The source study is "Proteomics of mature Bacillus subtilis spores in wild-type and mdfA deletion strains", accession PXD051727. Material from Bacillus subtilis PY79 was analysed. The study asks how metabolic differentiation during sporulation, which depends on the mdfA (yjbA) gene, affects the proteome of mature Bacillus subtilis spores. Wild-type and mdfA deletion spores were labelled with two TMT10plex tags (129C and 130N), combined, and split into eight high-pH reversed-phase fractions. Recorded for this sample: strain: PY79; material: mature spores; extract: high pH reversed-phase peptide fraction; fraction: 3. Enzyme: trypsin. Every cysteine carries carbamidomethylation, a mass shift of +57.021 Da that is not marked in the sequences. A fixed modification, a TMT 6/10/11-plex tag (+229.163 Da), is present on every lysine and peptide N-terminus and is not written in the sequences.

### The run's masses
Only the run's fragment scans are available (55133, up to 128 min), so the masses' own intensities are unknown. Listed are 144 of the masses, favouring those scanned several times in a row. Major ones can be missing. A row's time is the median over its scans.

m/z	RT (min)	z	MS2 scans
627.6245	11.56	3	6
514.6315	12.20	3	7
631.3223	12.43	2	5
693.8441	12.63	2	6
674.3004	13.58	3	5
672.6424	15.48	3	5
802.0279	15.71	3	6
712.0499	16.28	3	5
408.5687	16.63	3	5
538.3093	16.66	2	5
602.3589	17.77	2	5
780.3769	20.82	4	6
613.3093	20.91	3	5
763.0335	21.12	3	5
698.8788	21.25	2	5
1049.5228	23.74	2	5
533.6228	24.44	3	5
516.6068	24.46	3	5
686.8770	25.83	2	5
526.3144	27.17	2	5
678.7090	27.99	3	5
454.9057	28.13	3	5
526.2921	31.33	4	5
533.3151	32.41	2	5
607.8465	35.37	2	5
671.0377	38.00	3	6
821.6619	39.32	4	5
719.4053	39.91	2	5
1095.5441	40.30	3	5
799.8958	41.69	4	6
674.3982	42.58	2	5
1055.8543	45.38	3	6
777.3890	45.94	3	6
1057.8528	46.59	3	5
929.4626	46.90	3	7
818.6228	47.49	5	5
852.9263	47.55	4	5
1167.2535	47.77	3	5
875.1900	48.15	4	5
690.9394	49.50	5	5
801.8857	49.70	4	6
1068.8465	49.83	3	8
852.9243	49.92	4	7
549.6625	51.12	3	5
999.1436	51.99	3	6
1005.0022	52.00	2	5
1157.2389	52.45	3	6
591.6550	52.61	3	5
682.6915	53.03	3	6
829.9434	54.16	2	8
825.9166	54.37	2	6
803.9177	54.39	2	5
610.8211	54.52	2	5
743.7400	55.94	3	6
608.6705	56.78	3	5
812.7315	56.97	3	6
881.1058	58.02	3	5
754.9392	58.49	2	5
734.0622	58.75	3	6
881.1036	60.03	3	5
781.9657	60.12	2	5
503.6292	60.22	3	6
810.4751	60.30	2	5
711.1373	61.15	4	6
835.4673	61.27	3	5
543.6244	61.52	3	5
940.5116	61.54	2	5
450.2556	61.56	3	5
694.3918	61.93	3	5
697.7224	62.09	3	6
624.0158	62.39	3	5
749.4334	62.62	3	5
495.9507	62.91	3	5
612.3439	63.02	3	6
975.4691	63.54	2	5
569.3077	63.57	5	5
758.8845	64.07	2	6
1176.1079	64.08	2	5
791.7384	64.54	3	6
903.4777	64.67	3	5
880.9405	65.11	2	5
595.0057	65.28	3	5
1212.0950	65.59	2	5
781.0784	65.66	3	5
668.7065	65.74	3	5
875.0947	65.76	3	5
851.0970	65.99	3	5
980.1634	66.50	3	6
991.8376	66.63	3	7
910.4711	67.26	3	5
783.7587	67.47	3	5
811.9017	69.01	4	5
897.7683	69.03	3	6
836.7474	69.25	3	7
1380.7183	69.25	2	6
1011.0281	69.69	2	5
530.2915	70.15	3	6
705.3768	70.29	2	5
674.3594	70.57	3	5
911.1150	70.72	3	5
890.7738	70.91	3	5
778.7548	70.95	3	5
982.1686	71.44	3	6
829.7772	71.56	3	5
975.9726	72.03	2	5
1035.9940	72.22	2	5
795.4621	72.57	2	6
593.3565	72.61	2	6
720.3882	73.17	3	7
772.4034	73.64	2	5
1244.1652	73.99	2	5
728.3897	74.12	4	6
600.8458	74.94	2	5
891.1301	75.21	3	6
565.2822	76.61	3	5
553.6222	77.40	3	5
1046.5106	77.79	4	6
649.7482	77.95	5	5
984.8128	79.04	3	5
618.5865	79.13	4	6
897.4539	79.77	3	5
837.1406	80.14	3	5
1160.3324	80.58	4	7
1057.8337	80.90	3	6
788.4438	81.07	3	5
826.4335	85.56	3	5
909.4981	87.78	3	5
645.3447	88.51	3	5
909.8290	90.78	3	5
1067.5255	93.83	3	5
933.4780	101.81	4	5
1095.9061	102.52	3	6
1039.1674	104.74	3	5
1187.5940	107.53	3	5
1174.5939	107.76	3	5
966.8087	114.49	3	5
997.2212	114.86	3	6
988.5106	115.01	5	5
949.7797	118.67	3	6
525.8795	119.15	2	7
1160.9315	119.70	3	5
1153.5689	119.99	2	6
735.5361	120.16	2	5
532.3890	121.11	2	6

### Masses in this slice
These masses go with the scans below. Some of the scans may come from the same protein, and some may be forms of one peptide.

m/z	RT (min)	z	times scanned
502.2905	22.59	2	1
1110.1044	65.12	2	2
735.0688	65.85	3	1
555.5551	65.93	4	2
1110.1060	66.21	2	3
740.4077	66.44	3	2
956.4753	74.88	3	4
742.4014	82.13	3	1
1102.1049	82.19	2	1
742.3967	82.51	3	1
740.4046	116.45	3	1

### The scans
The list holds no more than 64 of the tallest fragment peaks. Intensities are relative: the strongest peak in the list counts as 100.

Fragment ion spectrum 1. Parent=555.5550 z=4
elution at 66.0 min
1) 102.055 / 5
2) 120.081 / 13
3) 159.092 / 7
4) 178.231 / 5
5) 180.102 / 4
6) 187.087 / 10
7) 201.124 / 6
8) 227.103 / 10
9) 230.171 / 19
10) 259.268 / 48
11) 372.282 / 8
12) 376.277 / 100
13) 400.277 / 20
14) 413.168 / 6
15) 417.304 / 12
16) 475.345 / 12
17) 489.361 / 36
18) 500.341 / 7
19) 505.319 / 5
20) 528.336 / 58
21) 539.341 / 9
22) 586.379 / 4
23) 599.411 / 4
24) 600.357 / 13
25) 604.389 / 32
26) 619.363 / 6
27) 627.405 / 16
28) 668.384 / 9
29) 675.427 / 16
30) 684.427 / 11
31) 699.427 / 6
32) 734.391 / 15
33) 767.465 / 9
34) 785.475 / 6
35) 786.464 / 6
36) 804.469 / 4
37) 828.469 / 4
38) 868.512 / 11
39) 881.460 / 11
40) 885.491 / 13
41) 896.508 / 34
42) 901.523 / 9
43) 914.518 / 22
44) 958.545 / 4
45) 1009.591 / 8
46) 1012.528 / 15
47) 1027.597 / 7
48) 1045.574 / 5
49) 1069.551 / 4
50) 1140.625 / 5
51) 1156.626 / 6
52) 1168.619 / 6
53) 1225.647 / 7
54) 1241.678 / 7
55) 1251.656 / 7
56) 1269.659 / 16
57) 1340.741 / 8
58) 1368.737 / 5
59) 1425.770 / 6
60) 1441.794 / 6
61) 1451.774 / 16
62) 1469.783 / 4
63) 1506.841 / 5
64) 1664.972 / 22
Peptide call: GIQVGTEIM[Oxidation]SGPEADIK - secure
Peak labels:
102.06 → imm(E)
227.10 → PE internal
230.17 → intact tag
372.28 → a2
376.28 → y1
400.28 → b2
413.17 → PEAD internal
489.36 → y2
500.34 → a3
528.34 → b3
586.38 → y3-18
599.41 → a4
604.39 → y3
627.41 → b4
675.43 → y4
684.43 → b5
767.47 → b6-18
785.48 → b6
786.46 → y5-18
804.47 → y5
896.51 → b7-18
901.52 → y6
914.52 → b7
958.55 → y7
1009.59 → b8-18
1027.60 → b8
1045.57 → y8
1156.63 → b9-18
Probably co-isolated: GVEERPDGVTVTFEVK [z=4] - y2 475.35, b7 1012.53, b8 1069.55, b9 1168.62, b11 1368.74, b12 1469.78

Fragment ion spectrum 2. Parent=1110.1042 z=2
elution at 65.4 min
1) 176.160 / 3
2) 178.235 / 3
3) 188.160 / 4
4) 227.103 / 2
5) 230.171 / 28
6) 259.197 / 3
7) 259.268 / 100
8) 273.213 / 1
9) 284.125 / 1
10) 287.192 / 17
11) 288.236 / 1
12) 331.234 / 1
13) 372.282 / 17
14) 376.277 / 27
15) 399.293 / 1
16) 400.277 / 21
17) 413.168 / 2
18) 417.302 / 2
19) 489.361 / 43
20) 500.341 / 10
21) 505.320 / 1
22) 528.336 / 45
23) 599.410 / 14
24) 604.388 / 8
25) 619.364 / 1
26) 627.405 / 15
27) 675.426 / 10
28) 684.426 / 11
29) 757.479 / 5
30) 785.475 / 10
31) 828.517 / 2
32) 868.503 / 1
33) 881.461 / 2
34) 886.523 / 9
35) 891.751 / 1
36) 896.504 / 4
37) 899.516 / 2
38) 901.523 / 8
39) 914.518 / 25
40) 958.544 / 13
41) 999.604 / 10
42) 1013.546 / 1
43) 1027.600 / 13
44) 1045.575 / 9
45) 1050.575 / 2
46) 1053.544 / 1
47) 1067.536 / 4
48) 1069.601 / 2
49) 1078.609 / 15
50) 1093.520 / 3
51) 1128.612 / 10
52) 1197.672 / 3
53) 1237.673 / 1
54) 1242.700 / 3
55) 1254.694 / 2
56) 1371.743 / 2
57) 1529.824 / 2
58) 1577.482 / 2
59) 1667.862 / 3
Same neutral mass as scan 1, at another charge. Recurring here: scan 1's b8, y1, y2, y3, y4, y6, y7 and y8.
Peptide call: GIQVGTEIM[Oxidation]SGPEADIK - secure
Peak labels:
227.10 → PE internal
230.17 → intact tag
259.20 → a1
284.13 → GPE internal
287.19 → b1
372.28 → a2
376.28 → y1
400.28 → b2
413.17 → PEAD internal
489.36 → y2
500.34 → a3
528.34 → b3
599.41 → a4
604.39 → y3
627.41 → b4
675.43 → y4
684.43 → b5
757.48 → a6
785.48 → b6
886.52 → a7
896.50 → b7-18
901.52 → y6
914.52 → b7
958.54 → y7
999.60 → a8
1027.60 → b8
1045.58 → y8
1128.61 → y9-64
1197.67 → b10-64
1254.69 → b11-64

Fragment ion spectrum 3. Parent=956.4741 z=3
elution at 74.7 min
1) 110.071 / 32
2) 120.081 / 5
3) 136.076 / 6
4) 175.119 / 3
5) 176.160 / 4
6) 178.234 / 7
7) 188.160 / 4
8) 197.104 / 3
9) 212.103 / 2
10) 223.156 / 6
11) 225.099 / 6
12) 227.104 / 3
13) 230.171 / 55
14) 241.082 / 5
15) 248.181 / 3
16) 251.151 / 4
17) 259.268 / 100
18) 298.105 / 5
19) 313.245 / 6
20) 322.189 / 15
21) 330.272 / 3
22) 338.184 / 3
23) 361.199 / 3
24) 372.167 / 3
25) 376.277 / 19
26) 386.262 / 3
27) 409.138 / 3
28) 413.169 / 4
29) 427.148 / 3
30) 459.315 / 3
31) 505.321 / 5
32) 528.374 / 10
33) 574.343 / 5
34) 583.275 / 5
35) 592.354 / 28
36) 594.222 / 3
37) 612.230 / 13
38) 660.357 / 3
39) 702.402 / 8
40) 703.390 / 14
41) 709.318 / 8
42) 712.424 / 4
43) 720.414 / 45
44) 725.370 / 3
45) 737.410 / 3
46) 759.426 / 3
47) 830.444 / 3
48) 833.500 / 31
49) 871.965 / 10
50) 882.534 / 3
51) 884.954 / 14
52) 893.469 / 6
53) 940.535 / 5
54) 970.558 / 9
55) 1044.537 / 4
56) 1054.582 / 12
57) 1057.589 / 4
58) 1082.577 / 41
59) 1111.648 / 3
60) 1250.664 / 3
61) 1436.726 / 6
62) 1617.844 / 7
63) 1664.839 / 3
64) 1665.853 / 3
Peptide call: unidentified

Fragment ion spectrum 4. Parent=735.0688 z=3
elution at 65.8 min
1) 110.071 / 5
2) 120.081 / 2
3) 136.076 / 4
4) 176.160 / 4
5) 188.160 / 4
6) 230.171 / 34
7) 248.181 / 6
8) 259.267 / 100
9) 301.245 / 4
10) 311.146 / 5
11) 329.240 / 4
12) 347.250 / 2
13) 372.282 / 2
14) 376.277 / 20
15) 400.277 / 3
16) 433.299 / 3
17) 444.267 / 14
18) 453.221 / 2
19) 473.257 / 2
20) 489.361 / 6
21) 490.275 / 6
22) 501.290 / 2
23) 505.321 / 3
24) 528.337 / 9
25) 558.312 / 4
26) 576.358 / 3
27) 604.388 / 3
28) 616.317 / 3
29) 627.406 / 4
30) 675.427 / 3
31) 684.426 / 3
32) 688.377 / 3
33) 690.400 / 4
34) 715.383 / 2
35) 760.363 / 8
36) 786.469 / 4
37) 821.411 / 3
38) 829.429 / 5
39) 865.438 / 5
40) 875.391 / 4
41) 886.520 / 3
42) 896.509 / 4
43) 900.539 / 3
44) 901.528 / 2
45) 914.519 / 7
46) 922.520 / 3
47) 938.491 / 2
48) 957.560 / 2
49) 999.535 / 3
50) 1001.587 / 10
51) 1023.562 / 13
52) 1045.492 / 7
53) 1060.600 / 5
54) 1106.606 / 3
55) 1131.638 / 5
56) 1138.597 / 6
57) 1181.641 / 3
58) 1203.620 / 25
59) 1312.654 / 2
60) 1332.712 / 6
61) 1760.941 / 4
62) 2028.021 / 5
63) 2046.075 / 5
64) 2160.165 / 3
Compared with scan 1, this peptide measures about 16.01 Da lighter. The peaks in common include that scan's b4, b5, b7, y1, y2, y3, y4 and y6.
Peptide call: GIQVGTEIMSGPEADIK - probable
Peak labels:
230.17 → intact tag
372.28 → a2
376.28 → y1
400.28 → b2
489.36 → y2
528.34 → b3
604.39 → y3
627.41 → b4
675.43 → y4
684.43 → b5
886.52 → a7
896.51 → b7-18
901.53 → y6
914.52 → b7

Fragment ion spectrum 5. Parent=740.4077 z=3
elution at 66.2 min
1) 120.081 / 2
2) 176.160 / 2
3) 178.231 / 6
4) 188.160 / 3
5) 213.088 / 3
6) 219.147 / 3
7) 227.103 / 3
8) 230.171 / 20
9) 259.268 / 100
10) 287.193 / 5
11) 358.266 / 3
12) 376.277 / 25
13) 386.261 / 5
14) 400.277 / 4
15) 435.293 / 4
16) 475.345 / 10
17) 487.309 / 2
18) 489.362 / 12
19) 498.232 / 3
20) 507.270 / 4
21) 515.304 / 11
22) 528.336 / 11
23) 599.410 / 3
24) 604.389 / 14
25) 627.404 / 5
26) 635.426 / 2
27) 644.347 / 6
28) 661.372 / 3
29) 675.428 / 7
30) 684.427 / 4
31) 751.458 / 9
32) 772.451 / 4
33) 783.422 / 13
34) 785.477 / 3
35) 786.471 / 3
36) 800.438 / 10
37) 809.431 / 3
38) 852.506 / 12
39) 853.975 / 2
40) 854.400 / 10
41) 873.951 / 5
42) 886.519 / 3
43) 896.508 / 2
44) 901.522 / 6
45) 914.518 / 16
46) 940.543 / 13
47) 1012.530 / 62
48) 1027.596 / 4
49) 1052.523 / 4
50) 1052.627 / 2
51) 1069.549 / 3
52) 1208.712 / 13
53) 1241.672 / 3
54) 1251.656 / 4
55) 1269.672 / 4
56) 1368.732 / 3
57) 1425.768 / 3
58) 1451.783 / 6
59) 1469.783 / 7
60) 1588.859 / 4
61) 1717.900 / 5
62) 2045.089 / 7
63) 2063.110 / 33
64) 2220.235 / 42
Same neutral mass as scan 2, at another charge. Shared peaks include that scan's b6, b7, b8, y1, y2, y3, y4 and y6.
Peptide call: GIQVGTEIM[Oxidation]SGPEADIK - secure
Peak labels:
230.17 → intact tag
287.19 → b1
358.27 → y1-18
376.28 → y1
400.28 → b2
489.36 → y2
528.34 → b3
599.41 → a4
604.39 → y3
627.40 → b4
644.35 → y10-18^2+
675.43 → y4
684.43 → b5
785.48 → b6
886.52 → a7
896.51 → b7-18
901.52 → y6
914.52 → b7
1027.60 → b8

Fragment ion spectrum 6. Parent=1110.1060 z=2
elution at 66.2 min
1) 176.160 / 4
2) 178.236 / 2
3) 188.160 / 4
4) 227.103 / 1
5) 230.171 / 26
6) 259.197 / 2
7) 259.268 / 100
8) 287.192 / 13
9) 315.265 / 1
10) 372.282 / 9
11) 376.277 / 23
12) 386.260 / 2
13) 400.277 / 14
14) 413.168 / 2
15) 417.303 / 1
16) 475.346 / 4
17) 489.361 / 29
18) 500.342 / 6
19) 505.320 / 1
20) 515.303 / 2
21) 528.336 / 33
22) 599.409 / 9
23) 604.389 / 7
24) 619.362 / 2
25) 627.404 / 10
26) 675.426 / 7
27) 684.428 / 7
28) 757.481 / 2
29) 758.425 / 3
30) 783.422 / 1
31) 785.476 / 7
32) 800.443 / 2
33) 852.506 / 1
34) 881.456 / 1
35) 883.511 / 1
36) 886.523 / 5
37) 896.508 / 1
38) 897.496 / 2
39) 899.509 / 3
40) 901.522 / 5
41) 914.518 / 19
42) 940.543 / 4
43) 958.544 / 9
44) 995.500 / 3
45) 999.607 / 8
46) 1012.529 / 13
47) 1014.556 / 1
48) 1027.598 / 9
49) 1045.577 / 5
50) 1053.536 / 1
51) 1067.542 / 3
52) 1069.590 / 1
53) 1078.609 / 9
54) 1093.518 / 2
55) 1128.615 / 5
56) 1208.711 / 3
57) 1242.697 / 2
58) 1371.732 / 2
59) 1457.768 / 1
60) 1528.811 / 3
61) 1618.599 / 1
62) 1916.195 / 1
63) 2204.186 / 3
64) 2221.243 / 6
The same precursor as scan 2. The peaks in common include that scan's b8, y1, y2, y3, y4, y6, y7 and y8.
Peptide call: GIQVGTEIM[Oxidation]SGPEADIK - secure
Peak labels:
227.10 → PE internal
230.17 → intact tag
259.20 → a1
287.19 → b1
372.28 → a2
376.28 → y1
400.28 → b2
413.17 → PEAD internal
489.36 → y2
500.34 → a3
528.34 → b3
599.41 → a4
604.39 → y3
627.40 → b4
675.43 → y4
684.43 → b5
757.48 → a6
785.48 → b6
883.51 → y6-18
886.52 → a7
896.51 → b7-18
897.50 → b7-17
901.52 → y6
914.52 → b7
958.54 → y7
999.61 → a8
1027.60 → b8
1045.58 → y8
1128.62 → y9-64
1528.81 → y13-64
Probably co-isolated: GVEERPDGVTVTFEVK [z=2] - b2 386.26, y2 475.35, b3 515.30, y5 852.51, b7 1012.53, y9 1208.71

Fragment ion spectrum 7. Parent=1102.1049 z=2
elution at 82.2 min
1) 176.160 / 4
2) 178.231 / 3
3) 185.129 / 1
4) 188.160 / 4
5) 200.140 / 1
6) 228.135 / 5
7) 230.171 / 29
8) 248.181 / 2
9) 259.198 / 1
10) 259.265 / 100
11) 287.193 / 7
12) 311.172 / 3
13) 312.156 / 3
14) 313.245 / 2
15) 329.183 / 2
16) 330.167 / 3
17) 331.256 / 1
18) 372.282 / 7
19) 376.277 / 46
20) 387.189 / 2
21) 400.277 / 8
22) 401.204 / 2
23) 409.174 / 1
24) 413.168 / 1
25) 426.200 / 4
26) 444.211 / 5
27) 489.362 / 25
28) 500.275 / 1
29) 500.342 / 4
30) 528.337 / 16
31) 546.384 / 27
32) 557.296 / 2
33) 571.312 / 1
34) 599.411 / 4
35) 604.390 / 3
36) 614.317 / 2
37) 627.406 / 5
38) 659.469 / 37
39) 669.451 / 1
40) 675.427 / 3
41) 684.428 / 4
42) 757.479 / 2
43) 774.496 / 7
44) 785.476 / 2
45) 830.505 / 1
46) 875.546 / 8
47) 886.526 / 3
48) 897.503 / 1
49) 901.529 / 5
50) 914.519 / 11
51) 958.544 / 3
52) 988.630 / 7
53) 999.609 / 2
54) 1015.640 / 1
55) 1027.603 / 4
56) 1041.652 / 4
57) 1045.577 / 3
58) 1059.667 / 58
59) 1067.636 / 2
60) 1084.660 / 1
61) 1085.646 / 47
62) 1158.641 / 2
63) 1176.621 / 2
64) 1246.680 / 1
The same neutral mass as scan 4, at another charge, but 16 min later. The peaks in common include that scan's b4, b5, b7, y1, y2, y3, y4 and y6.
Peptide call: GIQVGTEIMSGPEADIK - secure
Peak labels:
230.17 → intact tag
259.20 → a1
287.19 → b1
372.28 → a2
376.28 → y1
387.19 → VGTE internal
400.28 → b2
401.20 → GTEI internal
413.17 → PEAD internal
489.36 → y2
500.34 → a3
528.34 → b3
599.41 → a4
604.39 → y3
627.41 → b4
675.43 → y4
684.43 → b5
757.48 → a6
785.48 → b6
886.53 → a7
901.53 → y6
914.52 → b7
958.54 → y7
999.61 → a8
1027.60 → b8
1045.58 → y8
1158.64 → b9
1176.62 → y9

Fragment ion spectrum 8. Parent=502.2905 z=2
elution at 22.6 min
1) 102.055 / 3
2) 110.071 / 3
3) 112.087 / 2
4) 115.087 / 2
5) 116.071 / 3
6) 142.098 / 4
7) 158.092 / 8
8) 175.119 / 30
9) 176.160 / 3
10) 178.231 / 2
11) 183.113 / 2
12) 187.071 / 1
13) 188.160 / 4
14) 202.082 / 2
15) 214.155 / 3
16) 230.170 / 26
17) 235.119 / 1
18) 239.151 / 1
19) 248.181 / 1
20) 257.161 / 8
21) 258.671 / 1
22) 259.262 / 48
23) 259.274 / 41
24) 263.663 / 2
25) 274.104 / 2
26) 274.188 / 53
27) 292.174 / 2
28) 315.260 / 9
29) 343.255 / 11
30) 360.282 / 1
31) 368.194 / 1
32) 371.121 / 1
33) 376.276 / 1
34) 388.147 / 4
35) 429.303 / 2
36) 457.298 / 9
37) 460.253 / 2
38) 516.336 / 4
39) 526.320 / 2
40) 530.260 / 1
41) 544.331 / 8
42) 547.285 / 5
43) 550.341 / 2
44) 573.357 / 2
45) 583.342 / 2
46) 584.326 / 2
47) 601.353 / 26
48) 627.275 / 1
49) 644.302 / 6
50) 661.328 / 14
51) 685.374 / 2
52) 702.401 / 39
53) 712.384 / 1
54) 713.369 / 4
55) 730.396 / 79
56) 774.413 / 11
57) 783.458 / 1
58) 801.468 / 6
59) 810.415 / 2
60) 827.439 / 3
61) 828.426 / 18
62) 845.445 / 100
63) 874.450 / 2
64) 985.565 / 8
Peptide call: LNSGEVR - secure
Peak labels:
102.06 → imm(E)
112.09 → imm(R-17)
158.09 → y1-17
175.12 → y1
187.07 → GE internal
202.08 → NS internal
230.17 → intact tag
257.16 → y2-17
274.10 → SGE internal
274.19 → y2
315.26 → a1
343.26 → b1
388.15 → NSGE internal
429.30 → a2
457.30 → b2
460.25 → y4
516.34 → a3
526.32 → b3-18
530.26 → y5-17
544.33 → b3
547.29 → y5
573.36 → a4
583.34 → b4-18
584.33 → b4-17
601.35 → b4
644.30 → y6-17
661.33 → y6
702.40 → a5
712.38 → b5-18
713.37 → b5-17
730.40 → b5

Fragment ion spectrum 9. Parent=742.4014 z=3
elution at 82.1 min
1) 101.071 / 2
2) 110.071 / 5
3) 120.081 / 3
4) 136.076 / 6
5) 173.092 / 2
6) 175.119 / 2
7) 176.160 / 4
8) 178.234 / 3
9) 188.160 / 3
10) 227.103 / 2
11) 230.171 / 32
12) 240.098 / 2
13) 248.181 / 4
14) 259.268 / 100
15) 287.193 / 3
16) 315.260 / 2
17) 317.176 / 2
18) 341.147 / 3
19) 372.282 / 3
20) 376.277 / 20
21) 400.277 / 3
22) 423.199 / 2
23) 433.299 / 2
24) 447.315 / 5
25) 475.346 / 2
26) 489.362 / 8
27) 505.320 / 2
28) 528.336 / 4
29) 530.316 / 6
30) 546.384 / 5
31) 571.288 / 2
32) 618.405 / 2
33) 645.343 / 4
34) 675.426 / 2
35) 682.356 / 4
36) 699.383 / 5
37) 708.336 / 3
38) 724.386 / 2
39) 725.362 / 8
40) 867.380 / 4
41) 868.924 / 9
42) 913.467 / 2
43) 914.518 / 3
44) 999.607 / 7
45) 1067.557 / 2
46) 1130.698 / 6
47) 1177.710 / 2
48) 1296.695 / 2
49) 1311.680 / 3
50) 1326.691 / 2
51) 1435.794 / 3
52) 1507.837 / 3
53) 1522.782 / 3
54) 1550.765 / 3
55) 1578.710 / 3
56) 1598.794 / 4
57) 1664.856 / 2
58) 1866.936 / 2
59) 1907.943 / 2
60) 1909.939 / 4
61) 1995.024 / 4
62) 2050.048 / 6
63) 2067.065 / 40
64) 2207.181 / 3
Relative to scan 7, this peptide measures about 21.99 Da heavier. The peaks in common include that scan's b1, b2, b3, b7, y1, y2 and y4. Moved by the same mass: that scan's y8 to 1067.56.
Peptide call: GIQVGTEIMSGPEADIK + a sodium ion in place of a proton (+21.982 Da) (site open) - probable
Peak labels:
101.07 → imm(Q)
230.17 → intact tag
287.19 → b1
372.28 → a2
376.28 → y1
400.28 → b2
489.36 → y2
528.34 → b3
675.43 → y4
913.47 → y15^2+
914.52 → b7
1067.56 → y8
1311.68 → y10
1522.78 → a13
1550.77 → b13
1598.79 → y13

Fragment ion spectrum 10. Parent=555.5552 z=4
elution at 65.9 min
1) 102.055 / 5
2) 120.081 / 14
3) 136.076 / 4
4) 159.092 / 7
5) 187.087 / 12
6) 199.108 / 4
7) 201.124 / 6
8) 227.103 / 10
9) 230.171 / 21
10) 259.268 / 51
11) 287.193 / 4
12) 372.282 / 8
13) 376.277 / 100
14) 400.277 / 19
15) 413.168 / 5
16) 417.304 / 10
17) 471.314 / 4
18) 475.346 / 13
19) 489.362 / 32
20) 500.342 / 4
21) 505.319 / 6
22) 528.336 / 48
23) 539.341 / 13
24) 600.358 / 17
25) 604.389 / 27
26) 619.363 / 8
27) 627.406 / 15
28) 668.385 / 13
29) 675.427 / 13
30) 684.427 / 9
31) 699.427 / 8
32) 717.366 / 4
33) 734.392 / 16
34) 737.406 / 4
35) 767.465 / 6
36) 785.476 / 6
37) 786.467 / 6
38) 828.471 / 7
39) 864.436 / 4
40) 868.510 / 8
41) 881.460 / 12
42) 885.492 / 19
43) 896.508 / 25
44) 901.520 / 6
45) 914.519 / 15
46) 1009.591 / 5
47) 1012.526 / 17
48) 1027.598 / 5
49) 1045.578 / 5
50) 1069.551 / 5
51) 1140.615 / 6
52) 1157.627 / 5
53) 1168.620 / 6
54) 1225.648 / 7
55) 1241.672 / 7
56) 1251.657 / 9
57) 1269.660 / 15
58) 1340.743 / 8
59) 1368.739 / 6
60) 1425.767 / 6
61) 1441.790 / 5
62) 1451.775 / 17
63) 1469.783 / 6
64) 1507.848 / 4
Same precursor as scan 1 and at about the same time. The peaks in common include scan 1's b7, b8, y1, y2, y3, y4, y6 and y8.
Peptide call: GIQVGTEIM[Oxidation]SGPEADIK - secure
Peak labels:
102.06 → imm(E)
199.11 → PE-28 internal
227.10 → PE internal
230.17 → intact tag
287.19 → b1
372.28 → a2
376.28 → y1
400.28 → b2
413.17 → PEAD internal
489.36 → y2
500.34 → a3
528.34 → b3
604.39 → y3
627.41 → b4
675.43 → y4
684.43 → b5
767.47 → b6-18
785.48 → b6
896.51 → b7-18
901.52 → y6
914.52 → b7
1009.59 → b8-18
1027.60 → b8
1045.58 → y8
Probably co-isolated: GVEERPDGVTVTFEVK [z=4] - y2 475.35, b7 1012.53, b8 1069.55, b9 1168.62, b11 1368.74, b12 1469.78

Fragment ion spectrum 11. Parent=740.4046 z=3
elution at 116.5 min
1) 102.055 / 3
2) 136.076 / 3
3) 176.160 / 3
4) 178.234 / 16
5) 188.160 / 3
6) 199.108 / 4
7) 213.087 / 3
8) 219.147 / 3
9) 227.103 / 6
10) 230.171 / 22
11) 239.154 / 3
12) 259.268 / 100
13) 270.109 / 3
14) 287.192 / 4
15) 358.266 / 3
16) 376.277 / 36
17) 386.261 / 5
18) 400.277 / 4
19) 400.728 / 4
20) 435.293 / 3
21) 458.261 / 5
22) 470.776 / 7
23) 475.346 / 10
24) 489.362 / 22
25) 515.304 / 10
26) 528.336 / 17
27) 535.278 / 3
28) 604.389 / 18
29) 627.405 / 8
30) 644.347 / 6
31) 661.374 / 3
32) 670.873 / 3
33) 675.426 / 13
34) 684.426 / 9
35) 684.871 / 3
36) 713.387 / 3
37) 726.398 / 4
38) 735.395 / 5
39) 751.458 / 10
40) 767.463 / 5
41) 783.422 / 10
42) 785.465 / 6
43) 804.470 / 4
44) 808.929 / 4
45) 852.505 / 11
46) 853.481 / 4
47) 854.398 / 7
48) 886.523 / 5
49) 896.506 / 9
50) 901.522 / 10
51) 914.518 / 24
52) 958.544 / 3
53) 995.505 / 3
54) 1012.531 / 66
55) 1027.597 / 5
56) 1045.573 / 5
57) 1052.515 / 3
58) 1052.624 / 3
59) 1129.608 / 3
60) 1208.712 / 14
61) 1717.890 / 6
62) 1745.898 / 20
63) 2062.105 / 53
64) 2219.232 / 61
The same neutral mass as scan 10, at another charge, but 51 min later. The peaks in common include scan 10's b7, b8, y1, y2, y3, y4, y6 and y8.
Peptide call: GIQVGTEIM[Oxidation]SGPEADIK - secure
Peak labels:
102.06 → imm(E)
230.17 → intact tag
287.19 → b1
358.27 → y1-18
376.28 → y1
400.28 → b2
489.36 → y2
528.34 → b3
604.39 → y3
627.41 → b4
644.35 → y10-18^2+
675.43 → y4
684.43 → b5
767.46 → b6-18
804.47 → y5
886.52 → a7
896.51 → b7-18
901.52 → y6
914.52 → b7
958.54 → y7
1027.60 → b8
1045.57 → y8

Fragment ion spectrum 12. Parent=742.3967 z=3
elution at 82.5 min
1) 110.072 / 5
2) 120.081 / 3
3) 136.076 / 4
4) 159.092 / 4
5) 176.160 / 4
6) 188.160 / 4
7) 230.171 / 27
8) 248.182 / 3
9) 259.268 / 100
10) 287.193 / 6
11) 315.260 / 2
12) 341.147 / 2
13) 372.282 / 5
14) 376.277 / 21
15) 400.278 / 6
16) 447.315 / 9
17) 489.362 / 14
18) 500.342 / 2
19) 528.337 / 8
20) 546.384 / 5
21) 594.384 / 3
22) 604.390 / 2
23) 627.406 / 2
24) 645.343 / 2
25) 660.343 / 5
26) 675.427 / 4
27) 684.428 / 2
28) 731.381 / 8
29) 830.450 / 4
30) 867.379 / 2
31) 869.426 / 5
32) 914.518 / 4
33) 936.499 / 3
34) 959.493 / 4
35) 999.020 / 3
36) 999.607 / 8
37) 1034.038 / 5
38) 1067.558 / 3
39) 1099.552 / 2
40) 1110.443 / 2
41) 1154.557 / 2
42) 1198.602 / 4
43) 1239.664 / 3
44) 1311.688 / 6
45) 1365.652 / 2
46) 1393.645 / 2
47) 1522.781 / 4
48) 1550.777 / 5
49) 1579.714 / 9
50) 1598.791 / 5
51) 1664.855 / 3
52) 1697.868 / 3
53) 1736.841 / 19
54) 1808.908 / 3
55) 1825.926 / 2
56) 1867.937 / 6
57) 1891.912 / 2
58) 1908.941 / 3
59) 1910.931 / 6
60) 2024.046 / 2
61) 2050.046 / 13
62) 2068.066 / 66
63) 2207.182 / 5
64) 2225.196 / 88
Same precursor as scan 9 and at about the same time. Recurring here: that scan's b7, b13, y1, y2, y4, y8, y10 and y13.
Peptide call: GIQVGTEIMSGPEADIK with a sodium ion in place of a proton (+21.982 Da) (unlocalised) - probable
Peak labels:
230.17 → intact tag
287.19 → b1
372.28 → a2
376.28 → y1
400.28 → b2
489.36 → y2
500.34 → a3
528.34 → b3
604.39 → y3
627.41 → b4
675.43 → y4
684.43 → b5
914.52 → b7
1067.56 → y8
1198.60 → y9
1311.69 → y10
1522.78 → a13
1550.78 → b13
1598.79 → y13
1697.87 → y14
1736.84 → b15
1808.91 → y15-17
1825.93 → y15
2225.20 → p

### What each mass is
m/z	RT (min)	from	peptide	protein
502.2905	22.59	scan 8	LNSGEVR	rplB
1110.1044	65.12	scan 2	GIQVGTEIM[Oxidation]SGPEADIK	rplB
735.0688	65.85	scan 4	GIQVGTEIMSGPEADIK	rplB
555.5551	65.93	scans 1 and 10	GIQVGTEIM[Oxidation]SGPEADIK	rplB
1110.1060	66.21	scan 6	GIQVGTEIM[Oxidation]SGPEADIK	rplB
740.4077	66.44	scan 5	GIQVGTEIM[Oxidation]SGPEADIK	rplB
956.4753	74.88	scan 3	not assigned	-
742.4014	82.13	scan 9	GIQVGTEIMSGPEADIK and a sodium ion in place of a proton (+21.982 Da), position not fixed by the fragments	rplB
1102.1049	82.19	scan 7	GIQVGTEIMSGPEADIK	rplB
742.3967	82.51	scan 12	GIQVGTEIMSGPEADIK, carrying a sodium ion in place of a proton (+21.982 Da) at an undetermined site	rplB
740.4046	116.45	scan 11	GIQVGTEIM[Oxidation]SGPEADIK	rplB

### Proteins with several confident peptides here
- Scans 1, 2, 4, 5, 6, 7, 8, 9, 10, 11 and 12: 2 peptides of Large ribosomal subunit protein uL2 (rplB, P42919). These scans cover residues 109-125 and 176-182 of its 277 residues.